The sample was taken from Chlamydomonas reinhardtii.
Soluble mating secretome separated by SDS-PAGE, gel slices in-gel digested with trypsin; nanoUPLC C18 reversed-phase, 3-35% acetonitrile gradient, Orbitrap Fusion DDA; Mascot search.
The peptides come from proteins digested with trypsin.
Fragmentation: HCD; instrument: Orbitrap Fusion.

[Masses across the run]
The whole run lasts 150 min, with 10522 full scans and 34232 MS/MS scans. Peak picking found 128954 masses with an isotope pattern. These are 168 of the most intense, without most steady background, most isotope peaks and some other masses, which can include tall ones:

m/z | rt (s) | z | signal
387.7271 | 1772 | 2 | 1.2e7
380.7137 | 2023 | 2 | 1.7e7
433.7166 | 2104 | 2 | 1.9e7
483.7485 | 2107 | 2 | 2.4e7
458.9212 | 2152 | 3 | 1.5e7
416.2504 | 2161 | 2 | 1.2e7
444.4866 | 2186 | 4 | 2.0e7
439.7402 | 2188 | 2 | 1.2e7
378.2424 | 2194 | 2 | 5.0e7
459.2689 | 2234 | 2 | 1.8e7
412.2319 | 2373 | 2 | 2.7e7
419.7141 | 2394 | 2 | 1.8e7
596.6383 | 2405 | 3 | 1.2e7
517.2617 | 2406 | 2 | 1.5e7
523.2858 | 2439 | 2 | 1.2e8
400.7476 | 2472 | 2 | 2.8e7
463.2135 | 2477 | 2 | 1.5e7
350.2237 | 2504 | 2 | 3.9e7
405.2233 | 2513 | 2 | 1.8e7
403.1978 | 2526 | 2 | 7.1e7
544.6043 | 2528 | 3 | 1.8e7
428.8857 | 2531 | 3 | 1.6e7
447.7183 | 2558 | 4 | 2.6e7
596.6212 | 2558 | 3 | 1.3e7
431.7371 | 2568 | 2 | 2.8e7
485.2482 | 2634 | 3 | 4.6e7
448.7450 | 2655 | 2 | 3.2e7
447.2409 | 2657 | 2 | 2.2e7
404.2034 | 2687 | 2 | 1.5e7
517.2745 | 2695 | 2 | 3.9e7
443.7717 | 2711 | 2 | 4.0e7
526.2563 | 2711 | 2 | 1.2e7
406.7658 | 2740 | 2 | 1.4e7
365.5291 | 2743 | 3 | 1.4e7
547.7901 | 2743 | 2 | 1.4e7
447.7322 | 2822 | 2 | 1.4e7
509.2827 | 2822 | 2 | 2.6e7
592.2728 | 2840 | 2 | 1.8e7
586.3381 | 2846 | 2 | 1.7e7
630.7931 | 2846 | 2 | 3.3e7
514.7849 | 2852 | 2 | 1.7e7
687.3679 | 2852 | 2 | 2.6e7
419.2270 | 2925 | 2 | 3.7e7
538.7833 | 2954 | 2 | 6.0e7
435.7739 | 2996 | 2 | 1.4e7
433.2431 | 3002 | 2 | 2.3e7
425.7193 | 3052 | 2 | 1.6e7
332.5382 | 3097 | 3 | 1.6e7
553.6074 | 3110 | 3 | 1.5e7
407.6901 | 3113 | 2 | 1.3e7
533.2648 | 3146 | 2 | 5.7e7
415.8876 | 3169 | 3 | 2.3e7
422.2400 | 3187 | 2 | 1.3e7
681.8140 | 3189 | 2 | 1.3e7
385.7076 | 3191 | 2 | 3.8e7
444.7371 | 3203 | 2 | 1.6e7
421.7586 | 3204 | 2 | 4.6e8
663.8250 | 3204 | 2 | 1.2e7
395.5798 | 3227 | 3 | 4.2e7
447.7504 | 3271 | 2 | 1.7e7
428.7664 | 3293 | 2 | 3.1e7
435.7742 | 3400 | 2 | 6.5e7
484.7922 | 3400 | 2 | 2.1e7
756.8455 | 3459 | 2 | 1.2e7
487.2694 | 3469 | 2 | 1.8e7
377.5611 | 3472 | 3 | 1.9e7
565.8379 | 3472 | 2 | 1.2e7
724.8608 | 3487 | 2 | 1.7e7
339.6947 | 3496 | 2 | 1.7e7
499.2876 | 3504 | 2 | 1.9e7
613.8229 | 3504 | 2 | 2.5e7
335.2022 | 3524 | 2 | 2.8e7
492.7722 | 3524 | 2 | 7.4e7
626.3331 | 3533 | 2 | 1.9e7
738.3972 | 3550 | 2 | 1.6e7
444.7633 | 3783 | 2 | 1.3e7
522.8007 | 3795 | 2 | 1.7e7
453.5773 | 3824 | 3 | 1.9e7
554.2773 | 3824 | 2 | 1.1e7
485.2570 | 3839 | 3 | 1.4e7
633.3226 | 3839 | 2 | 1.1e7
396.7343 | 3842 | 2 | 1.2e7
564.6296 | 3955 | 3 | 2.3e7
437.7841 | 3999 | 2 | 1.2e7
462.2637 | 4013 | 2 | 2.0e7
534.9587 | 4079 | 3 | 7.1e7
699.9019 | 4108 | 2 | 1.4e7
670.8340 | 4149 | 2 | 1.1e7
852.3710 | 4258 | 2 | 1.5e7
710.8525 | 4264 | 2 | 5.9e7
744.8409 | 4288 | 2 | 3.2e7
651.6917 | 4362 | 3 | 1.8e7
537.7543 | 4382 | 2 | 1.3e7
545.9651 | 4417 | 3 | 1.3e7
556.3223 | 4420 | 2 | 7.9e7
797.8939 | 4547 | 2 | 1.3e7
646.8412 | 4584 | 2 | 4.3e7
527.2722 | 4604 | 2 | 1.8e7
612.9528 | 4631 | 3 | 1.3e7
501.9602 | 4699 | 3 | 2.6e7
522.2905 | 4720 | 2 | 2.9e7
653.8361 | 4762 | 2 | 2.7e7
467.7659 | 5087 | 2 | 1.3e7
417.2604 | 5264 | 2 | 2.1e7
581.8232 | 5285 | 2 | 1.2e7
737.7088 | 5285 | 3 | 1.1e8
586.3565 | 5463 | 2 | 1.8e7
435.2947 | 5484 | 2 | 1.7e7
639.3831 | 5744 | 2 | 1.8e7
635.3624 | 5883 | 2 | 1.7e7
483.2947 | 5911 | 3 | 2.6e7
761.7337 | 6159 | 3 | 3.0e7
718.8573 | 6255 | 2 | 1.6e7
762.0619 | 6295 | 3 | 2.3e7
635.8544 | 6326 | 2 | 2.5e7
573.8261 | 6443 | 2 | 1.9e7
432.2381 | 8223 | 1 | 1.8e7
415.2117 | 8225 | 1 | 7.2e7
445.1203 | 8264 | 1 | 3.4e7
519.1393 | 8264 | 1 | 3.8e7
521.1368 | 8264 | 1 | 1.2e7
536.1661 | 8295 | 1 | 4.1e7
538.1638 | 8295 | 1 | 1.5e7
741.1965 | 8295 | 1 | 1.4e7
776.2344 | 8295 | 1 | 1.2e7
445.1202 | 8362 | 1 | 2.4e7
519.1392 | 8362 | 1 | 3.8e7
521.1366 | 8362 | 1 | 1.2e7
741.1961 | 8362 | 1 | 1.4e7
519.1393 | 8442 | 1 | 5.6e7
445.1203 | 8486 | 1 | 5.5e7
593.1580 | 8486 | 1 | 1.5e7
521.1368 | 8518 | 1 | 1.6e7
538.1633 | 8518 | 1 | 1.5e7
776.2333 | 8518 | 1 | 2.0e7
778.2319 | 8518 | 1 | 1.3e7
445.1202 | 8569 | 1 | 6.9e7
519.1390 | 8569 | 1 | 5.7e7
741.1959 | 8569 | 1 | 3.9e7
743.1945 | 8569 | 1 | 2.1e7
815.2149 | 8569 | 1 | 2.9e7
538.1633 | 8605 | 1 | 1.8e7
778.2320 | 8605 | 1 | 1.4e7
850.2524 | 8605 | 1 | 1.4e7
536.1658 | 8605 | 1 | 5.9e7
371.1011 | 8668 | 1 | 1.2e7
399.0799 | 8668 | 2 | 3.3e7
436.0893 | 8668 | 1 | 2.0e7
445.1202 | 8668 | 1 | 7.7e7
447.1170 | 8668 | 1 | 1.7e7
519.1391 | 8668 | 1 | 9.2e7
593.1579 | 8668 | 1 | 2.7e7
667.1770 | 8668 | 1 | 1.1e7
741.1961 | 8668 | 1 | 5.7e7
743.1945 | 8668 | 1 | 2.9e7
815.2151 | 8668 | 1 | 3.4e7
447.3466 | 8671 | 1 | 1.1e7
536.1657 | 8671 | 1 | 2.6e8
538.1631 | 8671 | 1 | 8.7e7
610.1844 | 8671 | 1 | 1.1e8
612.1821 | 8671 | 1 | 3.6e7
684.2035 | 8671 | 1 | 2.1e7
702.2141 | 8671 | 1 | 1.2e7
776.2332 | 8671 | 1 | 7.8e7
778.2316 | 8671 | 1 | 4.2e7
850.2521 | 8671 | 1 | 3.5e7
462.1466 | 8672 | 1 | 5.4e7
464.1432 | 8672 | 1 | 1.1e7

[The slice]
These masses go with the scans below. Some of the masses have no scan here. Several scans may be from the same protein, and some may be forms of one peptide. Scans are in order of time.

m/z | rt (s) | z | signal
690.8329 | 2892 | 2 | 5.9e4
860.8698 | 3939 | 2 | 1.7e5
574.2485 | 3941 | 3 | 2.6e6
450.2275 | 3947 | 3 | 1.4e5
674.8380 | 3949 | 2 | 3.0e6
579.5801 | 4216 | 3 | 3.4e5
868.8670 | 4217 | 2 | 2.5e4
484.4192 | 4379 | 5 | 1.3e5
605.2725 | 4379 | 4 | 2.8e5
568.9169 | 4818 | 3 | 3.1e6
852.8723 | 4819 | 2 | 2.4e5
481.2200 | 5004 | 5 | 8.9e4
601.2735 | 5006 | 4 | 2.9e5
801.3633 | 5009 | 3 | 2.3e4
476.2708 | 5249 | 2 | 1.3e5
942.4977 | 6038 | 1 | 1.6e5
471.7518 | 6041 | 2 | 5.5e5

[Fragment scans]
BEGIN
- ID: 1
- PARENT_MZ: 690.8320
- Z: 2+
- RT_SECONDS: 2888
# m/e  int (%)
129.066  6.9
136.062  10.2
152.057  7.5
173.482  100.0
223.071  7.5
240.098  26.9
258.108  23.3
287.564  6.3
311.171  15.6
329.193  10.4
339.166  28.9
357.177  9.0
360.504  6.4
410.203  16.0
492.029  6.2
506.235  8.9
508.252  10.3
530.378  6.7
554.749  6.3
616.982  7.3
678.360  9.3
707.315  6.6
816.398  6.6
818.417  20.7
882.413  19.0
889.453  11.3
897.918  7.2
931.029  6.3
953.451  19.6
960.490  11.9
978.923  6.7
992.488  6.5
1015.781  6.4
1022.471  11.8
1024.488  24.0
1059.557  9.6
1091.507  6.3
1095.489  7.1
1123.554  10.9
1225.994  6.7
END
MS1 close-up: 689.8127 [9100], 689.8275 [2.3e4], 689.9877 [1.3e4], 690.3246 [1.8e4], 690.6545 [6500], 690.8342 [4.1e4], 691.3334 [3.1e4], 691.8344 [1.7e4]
Best hit: EQVAAGM[Oxidation]GIYGP[Oxidation]R - 50%
From: Sedoheptulose-1,7-bisphosphatase, chloroplastic (CSBP, P46284), if the peptide is right
Fragment assignments:
ion	m/z
b3-H2O	339.166
b2-H2O	240.098
y10	1024.488
b2	258.108
y8-CH4SO	818.417
y9	953.451
y8	882.413
b4-H2O	410.203
y10-CH4SO	960.490
y9-CH4SO	889.453
y11	1123.554
y4	508.252
y11-CH4SO	1059.557
y6	678.360
b3	357.177

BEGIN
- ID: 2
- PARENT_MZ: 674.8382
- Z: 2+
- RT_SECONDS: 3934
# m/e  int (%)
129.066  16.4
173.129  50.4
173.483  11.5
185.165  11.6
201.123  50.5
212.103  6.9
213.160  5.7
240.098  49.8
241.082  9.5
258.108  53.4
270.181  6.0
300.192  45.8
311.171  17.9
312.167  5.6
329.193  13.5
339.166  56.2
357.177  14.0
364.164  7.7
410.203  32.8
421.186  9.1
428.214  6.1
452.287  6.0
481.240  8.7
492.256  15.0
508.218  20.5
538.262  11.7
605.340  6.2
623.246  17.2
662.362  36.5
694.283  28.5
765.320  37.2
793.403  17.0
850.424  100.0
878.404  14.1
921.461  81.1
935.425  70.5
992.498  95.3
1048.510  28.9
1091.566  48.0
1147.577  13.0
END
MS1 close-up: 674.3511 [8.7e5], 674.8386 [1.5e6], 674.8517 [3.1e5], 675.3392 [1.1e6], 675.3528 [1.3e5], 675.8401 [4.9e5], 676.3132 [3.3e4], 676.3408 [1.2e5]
Best hit: EQVAAGMGIYGPR - 99%
From: Sedoheptulose-1,7-bisphosphatase, chloroplastic (CSBP, P46284)
Fragment assignments:
ion	m/z
y8	850.424
y10	992.498
y9	921.461
b3-H2O	339.166
b2	258.108
b2-H2O	240.098
y11	1091.566
y6	662.362
b4-H2O	410.203
y7	793.403
int(AG)	129.066
y4	492.256
b3	357.177
y3	329.193
b6-H2O	538.262
b2-NH3	241.082
b5-H2O	481.240
y5	605.340
b4	428.214
y3-NH3	312.167

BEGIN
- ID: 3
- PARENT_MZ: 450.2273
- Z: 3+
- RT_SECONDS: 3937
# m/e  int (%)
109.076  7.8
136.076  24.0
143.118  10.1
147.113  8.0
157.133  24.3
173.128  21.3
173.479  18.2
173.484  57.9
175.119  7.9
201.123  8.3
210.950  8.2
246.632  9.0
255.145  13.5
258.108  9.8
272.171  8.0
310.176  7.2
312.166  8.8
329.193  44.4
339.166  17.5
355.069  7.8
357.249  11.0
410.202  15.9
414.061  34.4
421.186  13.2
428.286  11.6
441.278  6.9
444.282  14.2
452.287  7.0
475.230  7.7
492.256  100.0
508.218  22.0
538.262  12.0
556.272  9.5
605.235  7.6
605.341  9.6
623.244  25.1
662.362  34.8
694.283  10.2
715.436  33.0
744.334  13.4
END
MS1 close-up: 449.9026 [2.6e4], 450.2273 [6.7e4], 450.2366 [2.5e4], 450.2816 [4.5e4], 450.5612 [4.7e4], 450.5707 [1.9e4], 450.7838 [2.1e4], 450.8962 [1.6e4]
Same neutral mass as scan 2, in a different charge state and at about the same time. The peaks in common include scan 2's b2, y3, y4, y5 and y6.
Best hit: EQVAAGMGIYGPR - 99%
From: Sedoheptulose-1,7-bisphosphatase, chloroplastic (CSBP, P46284)
Fragment assignments:
ion	m/z
y4	492.256
y3	329.193
y6	662.362
imm(Y)	136.076
b3-H2O	339.166
b4-H2O	410.202
y2-NH3	255.145
b8	744.334
b6-H2O	538.262
b2	258.108
y5	605.341
b6	556.272
y4++	246.632
y3-NH3	312.166
y2	272.171
y1	175.119
y4-NH3	475.230

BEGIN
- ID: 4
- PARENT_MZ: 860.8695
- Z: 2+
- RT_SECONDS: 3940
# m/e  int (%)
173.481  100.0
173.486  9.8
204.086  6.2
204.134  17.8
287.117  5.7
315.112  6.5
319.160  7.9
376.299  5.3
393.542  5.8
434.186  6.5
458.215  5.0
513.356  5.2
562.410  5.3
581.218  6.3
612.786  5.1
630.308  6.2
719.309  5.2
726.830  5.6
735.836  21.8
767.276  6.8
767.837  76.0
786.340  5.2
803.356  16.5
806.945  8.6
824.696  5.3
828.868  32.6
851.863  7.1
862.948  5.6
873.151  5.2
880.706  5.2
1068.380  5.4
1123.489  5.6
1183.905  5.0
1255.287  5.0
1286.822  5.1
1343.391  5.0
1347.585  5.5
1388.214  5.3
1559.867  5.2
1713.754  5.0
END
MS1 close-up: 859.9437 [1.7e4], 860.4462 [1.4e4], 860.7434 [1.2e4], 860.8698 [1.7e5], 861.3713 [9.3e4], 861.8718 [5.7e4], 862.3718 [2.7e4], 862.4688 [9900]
Best hit: DAPGC[Carbamidomethyl]HEFLLM[Oxidation]DDGK - 99%
From: Sedoheptulose-1,7-bisphosphatase, chloroplastic (CSBP, P46284)
Fragment assignments:
ion	m/z
y13++	767.837
precursor-CH4SO++	828.868
y13-CH4SO++	735.836
y2	204.134
y14++	803.356
y3	319.160
precursor-H2O++	851.863
b7	767.276
int(PGC[Carbamidomethyl])	315.112
y4	434.186
y5	581.218
y6-CH4SO	630.308
y12++	719.309

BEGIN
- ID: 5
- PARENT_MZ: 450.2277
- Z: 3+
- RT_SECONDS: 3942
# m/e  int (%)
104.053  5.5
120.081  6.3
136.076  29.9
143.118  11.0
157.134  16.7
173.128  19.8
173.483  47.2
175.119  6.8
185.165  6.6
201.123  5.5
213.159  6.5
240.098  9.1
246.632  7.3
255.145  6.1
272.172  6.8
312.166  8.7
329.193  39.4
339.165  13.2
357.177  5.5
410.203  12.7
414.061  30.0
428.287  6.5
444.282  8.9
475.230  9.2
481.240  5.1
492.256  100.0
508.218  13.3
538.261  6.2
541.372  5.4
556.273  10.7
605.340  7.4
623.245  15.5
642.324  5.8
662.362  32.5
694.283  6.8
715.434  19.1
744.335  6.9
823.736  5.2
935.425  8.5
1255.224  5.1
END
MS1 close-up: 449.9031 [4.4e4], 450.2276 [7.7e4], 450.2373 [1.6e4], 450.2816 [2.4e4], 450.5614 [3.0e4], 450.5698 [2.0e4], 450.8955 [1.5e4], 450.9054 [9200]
The same neutral mass as scan 2, in a different charge state and at about the same time. Shared peaks include that scan's b3, y3, y4, y5 and y6.
Best hit: EQVAAGMGIYGPR - 99%
From: Sedoheptulose-1,7-bisphosphatase, chloroplastic (CSBP, P46284)
Fragment assignments:
ion	m/z
y4	492.256
y3	329.193
y6	662.362
imm(Y)	136.076
b3-H2O	339.165
b4-H2O	410.203
b6	556.273
y4-NH3	475.230
b2-H2O	240.098
y3-NH3	312.166
y5	605.340
y4++	246.632
b8	744.335
y1	175.119
y2	272.172
b6-H2O	538.261
y2-NH3	255.145
imm(M)	104.053
b3	357.177
b5-H2O	481.240

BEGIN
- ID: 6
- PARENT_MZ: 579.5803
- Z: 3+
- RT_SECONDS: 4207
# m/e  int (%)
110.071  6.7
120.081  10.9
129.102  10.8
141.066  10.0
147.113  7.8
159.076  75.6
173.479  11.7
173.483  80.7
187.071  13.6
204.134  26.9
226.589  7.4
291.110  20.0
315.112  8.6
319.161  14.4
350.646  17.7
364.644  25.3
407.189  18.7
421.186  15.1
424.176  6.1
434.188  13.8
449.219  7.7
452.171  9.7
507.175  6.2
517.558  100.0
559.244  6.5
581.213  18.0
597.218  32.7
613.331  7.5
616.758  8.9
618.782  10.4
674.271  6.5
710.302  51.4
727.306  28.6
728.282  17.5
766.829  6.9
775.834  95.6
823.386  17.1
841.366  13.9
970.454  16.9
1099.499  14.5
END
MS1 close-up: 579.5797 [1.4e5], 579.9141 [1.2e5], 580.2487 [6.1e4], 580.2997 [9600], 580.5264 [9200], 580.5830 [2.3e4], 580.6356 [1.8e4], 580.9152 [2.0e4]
Relative to scan 4, this peptide measures about 15.99 Da heavier. Shared peaks include scan 4's y2, y3 and y4. Shifted by that mass, divided by the ion's charge: scan 4's y5 to 597.218, y12++ to 727.306, y13++ to 775.834.
Best hit: DAPGC[Carbamidomethyl]HEFLLM[Dioxidation]DDGK - 90%
From: Sedoheptulose-1,7-bisphosphatase, chloroplastic (CSBP, P46284)
Fragment assignments:
ion	m/z
y13+++	517.558
y13++	775.834
a2	159.076
y6	710.302
y5	597.218
y12++	727.306
y2	204.134
int(PGC[Carbamidomethyl]HE)	581.213
int(PGC[Carbamidomethyl]HEF)	728.282
y7	823.386
y8	970.454
y9	1099.499
y3	319.161
y4	434.188
b2	187.071
imm(F)	120.081
y1-H2O	129.102
y10++	618.782
int(PGC[Carbamidomethyl]H)	452.171
int(PGC[Carbamidomethyl])	315.112
y1	147.113
y13-H2O++	766.829
imm(H)	110.071
int(LM[Dioxidation]DD)	507.175

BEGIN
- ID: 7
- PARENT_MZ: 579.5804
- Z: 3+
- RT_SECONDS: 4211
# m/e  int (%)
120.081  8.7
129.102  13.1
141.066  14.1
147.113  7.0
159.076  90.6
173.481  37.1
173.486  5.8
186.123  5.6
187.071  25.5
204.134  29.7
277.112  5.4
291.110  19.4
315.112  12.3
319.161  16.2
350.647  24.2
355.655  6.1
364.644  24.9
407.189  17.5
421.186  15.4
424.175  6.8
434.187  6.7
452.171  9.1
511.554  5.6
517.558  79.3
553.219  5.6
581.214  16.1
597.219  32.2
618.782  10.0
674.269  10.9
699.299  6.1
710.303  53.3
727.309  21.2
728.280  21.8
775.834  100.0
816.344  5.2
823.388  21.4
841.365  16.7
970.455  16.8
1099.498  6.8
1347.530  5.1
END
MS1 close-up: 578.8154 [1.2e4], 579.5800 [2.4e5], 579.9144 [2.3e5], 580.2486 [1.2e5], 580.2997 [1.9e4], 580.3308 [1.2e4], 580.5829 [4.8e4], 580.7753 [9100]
The same precursor as scan 6 and at about the same time. The peaks in common include scan 6's y6, y7, y8, y9, y10++, y12++, y13++ and y13+++.
Best hit: DAPGC[Carbamidomethyl]HEFLLM[Dioxidation]DDGK - 90%
From: Sedoheptulose-1,7-bisphosphatase, chloroplastic (CSBP, P46284)
Fragment assignments:
ion	m/z
y13++	775.834
a2	159.076
y13+++	517.558
y6	710.303
y5	597.219
y2	204.134
b2	187.071
int(PGC[Carbamidomethyl]HEF)	728.280
y7	823.388
y12++	727.309
y8	970.455
y3	319.161
int(PGC[Carbamidomethyl]HE)	581.214
y1-H2O	129.102
int(PGC[Carbamidomethyl])	315.112
y10++	618.782
int(PGC[Carbamidomethyl]H)	452.171
imm(F)	120.081
y1	147.113
y9	1099.498
y4	434.187
y6++	355.655
y2-H2O	186.123

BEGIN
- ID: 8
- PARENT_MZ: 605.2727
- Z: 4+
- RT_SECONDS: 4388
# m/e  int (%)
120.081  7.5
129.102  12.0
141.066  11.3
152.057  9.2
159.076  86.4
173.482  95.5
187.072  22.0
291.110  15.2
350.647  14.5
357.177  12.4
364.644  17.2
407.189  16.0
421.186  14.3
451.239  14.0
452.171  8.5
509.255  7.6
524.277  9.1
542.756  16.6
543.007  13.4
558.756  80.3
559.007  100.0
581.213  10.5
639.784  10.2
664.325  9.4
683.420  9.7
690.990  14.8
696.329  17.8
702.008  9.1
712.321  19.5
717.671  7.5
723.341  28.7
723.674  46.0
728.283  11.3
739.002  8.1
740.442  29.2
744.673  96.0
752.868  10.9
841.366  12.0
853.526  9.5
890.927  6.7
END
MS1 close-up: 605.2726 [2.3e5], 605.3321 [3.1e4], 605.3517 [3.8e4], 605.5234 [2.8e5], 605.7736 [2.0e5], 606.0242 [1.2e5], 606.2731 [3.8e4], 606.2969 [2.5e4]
Relative to scan 7, the neutral mass is about 681.34 Da heavier. The peaks in common include scan 7's b2. Moved by the same mass, divided by the ion's charge: that scan's y6++ to 696.329 (y11++ here), y13+++ to 744.673 (y18+++ here).
Best hit: DAPGC[Carbamidomethyl]HEFLLM[Oxidation]DDGKWM[Oxidation]HVK - 90%
From: Sedoheptulose-1,7-bisphosphatase, chloroplastic (CSBP, P46284)
Fragment assignments:
ion	m/z
y18++++ 13C	559.007
y18+++	744.673
a2	159.076
y18++++	558.756
b2	187.072
y17+++	712.321
y11++	696.329
y7++	451.239
y1-H2O	129.102
int(PGC[Carbamidomethyl]HEF)	728.283
y12++	752.868
int(PGC[Carbamidomethyl]HE)	581.213
y10++	639.784
y11-CH4SO++	664.325
int(PGC[Carbamidomethyl]H)	452.171
imm(F)	120.081
y14++	890.927

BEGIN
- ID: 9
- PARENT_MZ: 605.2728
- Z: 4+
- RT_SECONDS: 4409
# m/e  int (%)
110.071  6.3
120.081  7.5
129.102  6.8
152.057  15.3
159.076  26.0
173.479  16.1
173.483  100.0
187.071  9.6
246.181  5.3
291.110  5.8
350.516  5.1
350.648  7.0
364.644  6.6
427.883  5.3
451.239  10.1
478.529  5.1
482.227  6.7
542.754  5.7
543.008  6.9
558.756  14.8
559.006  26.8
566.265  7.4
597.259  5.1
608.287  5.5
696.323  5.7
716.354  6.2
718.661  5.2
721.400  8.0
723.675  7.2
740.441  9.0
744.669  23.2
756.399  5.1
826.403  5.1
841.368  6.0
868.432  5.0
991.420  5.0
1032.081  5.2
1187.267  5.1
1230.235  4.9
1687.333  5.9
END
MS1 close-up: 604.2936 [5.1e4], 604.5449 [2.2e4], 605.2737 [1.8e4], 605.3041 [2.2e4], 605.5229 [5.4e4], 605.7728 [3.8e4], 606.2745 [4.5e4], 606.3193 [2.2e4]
The same precursor as scan 8 and at about the same time. Recurring here: scan 8's b2, y7++, y11++, y18+++ and y18++++.
Best hit: DAPGC[Carbamidomethyl]HEFLLM[Oxidation]DDGKWM[Oxidation]HVK - 90%
From: Sedoheptulose-1,7-bisphosphatase, chloroplastic (CSBP, P46284)
Fragment assignments:
ion	m/z
y18++++ 13C	559.006
a2	159.076
y18+++	744.669
y18++++	558.756
y7++	451.239
b2	187.071
imm(F)	120.081
y9++	566.265
y1-H2O	129.102
imm(H)	110.071
y5	716.354
y11++	696.323
y2	246.181
y13++	826.403

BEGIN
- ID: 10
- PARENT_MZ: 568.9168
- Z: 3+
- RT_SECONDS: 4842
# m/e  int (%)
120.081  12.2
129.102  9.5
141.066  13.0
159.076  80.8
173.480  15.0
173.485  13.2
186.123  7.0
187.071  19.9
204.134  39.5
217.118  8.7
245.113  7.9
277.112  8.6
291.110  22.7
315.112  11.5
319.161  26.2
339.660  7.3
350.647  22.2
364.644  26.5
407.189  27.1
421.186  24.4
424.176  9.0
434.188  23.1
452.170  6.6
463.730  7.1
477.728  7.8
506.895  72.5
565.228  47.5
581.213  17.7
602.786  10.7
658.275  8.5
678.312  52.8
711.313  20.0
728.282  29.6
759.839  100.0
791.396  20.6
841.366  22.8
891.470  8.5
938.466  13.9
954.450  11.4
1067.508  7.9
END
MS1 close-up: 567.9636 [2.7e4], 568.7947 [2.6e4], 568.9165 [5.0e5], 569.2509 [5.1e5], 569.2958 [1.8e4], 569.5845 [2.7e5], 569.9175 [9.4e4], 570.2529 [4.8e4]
Against scan 4, the neutral mass is about 16.00 Da lighter. The peaks in common include that scan's y2, y3 and y4. Moved by the same mass, divided by the ion's charge: that scan's y5 to 565.228, y12++ to 711.313, y13++ to 759.839.
Best hit: DAPGC[Carbamidomethyl]HEFLLMDDGK - 99%
From: Sedoheptulose-1,7-bisphosphatase, chloroplastic (CSBP, P46284)
Fragment assignments:
ion	m/z
y13++	759.839
a2	159.076
y13+++	506.895
y6	678.312
y5	565.228
y2	204.134
int(PGC[Carbamidomethyl]HEF)	728.282
y3	319.161
y4	434.188
y7	791.396
y12++	711.313
b2	187.071
int(PGC[Carbamidomethyl]HE)	581.213
y8	938.466
imm(F)	120.081
int(PGC[Carbamidomethyl])	315.112
y10++	602.786
y1-H2O	129.102
y9	1067.508
y6++	339.660
y2-H2O	186.123
int(PGC[Carbamidomethyl]H)	452.170

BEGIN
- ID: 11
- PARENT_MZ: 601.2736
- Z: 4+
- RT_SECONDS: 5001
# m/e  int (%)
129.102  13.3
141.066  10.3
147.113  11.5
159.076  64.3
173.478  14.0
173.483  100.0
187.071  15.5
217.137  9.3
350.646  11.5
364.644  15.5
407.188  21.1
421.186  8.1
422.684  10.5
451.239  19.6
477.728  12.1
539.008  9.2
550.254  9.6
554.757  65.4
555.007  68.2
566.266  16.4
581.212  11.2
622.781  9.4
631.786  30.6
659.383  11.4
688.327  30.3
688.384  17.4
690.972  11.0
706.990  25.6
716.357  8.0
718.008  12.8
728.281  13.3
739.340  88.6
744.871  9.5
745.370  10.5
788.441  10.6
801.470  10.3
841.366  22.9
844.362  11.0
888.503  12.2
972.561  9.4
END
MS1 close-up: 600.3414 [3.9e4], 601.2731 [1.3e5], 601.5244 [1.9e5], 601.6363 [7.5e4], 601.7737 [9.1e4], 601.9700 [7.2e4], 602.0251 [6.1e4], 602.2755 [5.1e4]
Against scan 8, this peptide measures about 16.00 Da lighter. Recurring here: scan 8's b2 and y7++. Shifted by that mass, divided by the ion's charge: scan 8's y10++ to 631.786, y11++ to 688.327, y12++ to 744.871, y17+++ to 706.990, y18+++ to 739.340.
Best hit: DAPGC[Carbamidomethyl]HEFLLMDDGKWM[Oxidation]HVK - 90%
From: Sedoheptulose-1,7-bisphosphatase, chloroplastic (CSBP, P46284)
Fragment assignments:
ion	m/z
y18+++	739.340
y18++++ 13C	555.007
y18++++	554.757
a2	159.076
y10++	631.786
y11++	688.327
y17+++	706.990
y7++	451.239
y9++	566.266
b2	187.071
y1-H2O	129.102
int(PGC[Carbamidomethyl]HEF)	728.281
y1	147.113
int(PGC[Carbamidomethyl]HE)	581.212
y12++ 13C	745.370
y12++	744.871
y10-H2O++	622.781
y5	716.357
Further peaks fit a co-eluting peptide: M[Oxidation]SHISTGGGASLELLEGK [z=3] - y6 688.384, y7 801.470, b9 844.362, y8 888.503

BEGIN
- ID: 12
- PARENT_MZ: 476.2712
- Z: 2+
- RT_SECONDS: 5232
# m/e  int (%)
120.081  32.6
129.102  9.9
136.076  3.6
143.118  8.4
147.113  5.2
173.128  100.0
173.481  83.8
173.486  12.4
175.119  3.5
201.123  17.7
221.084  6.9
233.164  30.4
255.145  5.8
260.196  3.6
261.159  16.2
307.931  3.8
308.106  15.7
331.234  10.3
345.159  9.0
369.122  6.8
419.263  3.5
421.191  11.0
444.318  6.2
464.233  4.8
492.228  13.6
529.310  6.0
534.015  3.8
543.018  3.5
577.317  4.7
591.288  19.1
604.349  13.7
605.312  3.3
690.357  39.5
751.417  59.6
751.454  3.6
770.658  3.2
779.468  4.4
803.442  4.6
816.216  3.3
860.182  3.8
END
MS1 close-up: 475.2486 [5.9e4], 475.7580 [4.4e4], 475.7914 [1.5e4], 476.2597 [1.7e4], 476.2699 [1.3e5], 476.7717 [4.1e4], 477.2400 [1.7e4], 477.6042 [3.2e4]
Best hit: TVFC[Carbamidomethyl]IALK - 99%
From: Sedoheptulose-1,7-bisphosphatase, chloroplastic (CSBP, P46284)
Fragment assignments:
ion	m/z
a2	173.128
y6	751.417
imm(F)	120.081
b2	201.123
int(FC[Carbamidomethyl])	308.106
y5	604.349
int(FC[Carbamidomethyl]IA)	492.228
int(FC[Carbamidomethyl]I)	421.191
y3	331.234
y1-H2O	129.102
int(C[Carbamidomethyl]IA)	345.159
y4	444.318
y1	147.113
y2	260.196

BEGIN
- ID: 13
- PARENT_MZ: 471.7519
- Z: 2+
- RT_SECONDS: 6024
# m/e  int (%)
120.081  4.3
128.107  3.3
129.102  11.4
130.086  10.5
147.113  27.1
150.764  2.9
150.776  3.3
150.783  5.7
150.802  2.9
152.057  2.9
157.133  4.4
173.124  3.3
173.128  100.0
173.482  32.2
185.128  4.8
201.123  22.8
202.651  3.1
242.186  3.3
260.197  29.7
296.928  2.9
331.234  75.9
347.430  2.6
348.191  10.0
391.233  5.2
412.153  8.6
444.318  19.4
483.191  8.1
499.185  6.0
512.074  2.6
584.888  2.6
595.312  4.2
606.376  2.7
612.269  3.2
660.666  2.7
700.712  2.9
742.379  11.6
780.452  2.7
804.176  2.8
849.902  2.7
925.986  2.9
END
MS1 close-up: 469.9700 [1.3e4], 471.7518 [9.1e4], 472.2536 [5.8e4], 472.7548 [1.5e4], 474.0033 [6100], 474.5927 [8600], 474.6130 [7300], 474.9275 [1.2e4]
Relative to scan 12, this peptide measures about 9.04 Da lighter. Shared peaks include that scan's b2, y1, y2, y3 and y4. Moved by the same mass: scan 12's y5 to 595.312, y6 to 742.379.
Best hit: TVFC[Trioxidation]IALK - 90%
From: Sedoheptulose-1,7-bisphosphatase, chloroplastic (CSBP, P46284)
Fragment assignments:
ion	m/z
a2	173.128
y3	331.234
y2	260.197
y1	147.113
b2	201.123
y4	444.318
y6	742.379
y1-H2O	129.102
y1-NH3	130.086
b3	348.191
int(FC[Trioxidation]I)	412.153
int(FC[Trioxidation]IA)	483.191
b4	499.185
int(IA)	185.128
int(IA-CO)	157.133
imm(F)	120.081
y5	595.312
y2-H2O	242.186
b5	612.269

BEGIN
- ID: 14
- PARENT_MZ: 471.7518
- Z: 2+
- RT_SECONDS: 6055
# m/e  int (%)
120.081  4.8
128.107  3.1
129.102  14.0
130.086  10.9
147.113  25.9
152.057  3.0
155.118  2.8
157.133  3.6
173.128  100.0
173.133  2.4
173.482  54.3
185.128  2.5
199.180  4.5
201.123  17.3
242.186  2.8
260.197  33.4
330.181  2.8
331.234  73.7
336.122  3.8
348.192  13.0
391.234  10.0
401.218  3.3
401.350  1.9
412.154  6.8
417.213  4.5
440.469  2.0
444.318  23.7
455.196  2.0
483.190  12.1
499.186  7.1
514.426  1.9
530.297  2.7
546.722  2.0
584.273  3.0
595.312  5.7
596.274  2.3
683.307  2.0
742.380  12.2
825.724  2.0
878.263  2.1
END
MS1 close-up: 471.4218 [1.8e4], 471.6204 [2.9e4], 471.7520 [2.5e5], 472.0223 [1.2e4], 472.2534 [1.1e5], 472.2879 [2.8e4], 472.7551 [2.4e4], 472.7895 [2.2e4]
Same precursor as scan 13. Shared peaks include scan 13's b3, b4, y1, y2, y3, y4, y5 and y6.
Best hit: TVFC[Trioxidation]IALK - 90%
From: Sedoheptulose-1,7-bisphosphatase, chloroplastic (CSBP, P46284)
Fragment assignments:
ion	m/z
a2	173.128
y3	331.234
y2	260.197
y1	147.113
y4	444.318
b2	201.123
y1-H2O	129.102
b3	348.192
y6	742.380
int(FC[Trioxidation]IA)	483.190
y1-NH3	130.086
b4	499.186
int(FC[Trioxidation]I)	412.154
y5	595.312
imm(F)	120.081
int(C[Trioxidation]IA)	336.122
int(IA-CO)	157.133
b3-H2O	330.181
y2-H2O	242.186
int(IA)	185.128
b6	683.307

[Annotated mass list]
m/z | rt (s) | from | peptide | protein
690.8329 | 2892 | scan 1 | EQVAAGM[Oxidation]GIYGP[Oxidation]R (only a guess) | CSBP, if the peptide is right
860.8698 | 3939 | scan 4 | DAPGC[Carbamidomethyl]HEFLLM[Oxidation]DDGK | CSBP
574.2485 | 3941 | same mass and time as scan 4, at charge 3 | DAPGC[Carbamidomethyl]HEFLLM[Oxidation]DDGK | CSBP
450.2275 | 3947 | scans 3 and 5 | EQVAAGMGIYGPR | CSBP
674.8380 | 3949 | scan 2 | EQVAAGMGIYGPR | CSBP
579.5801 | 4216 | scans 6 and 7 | DAPGC[Carbamidomethyl]HEFLLM[Dioxidation]DDGK | CSBP
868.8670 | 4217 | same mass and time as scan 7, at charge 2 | DAPGC[Carbamidomethyl]HEFLLM[Dioxidation]DDGK | CSBP
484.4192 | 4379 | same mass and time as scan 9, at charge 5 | DAPGC[Carbamidomethyl]HEFLLM[Oxidation]DDGKWM[Oxidation]HVK | CSBP
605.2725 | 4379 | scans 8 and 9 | DAPGC[Carbamidomethyl]HEFLLM[Oxidation]DDGKWM[Oxidation]HVK | CSBP
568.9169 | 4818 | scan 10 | DAPGC[Carbamidomethyl]HEFLLMDDGK | CSBP
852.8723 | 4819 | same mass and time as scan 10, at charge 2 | DAPGC[Carbamidomethyl]HEFLLMDDGK | CSBP
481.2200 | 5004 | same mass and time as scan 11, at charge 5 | DAPGC[Carbamidomethyl]HEFLLMDDGKWM[Oxidation]HVK | CSBP
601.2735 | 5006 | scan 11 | DAPGC[Carbamidomethyl]HEFLLMDDGKWM[Oxidation]HVK | CSBP
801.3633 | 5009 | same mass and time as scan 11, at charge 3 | DAPGC[Carbamidomethyl]HEFLLMDDGKWM[Oxidation]HVK | CSBP
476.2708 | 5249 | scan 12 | TVFC[Carbamidomethyl]IALK | CSBP
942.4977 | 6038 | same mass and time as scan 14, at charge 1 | TVFC[Trioxidation]IALK | CSBP
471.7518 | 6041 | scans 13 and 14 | TVFC[Trioxidation]IALK | CSBP

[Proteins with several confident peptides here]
- Scans 2, 3, 4, 5, 6, 7, 8, 9, 10, 11, 12, 13 and 14: 4 peptides of Sedoheptulose-1,7-bisphosphatase, chloroplastic (CSBP, P46284). These scans cover residues 206-246 of its 389 residues. Scan 1 may belong here too.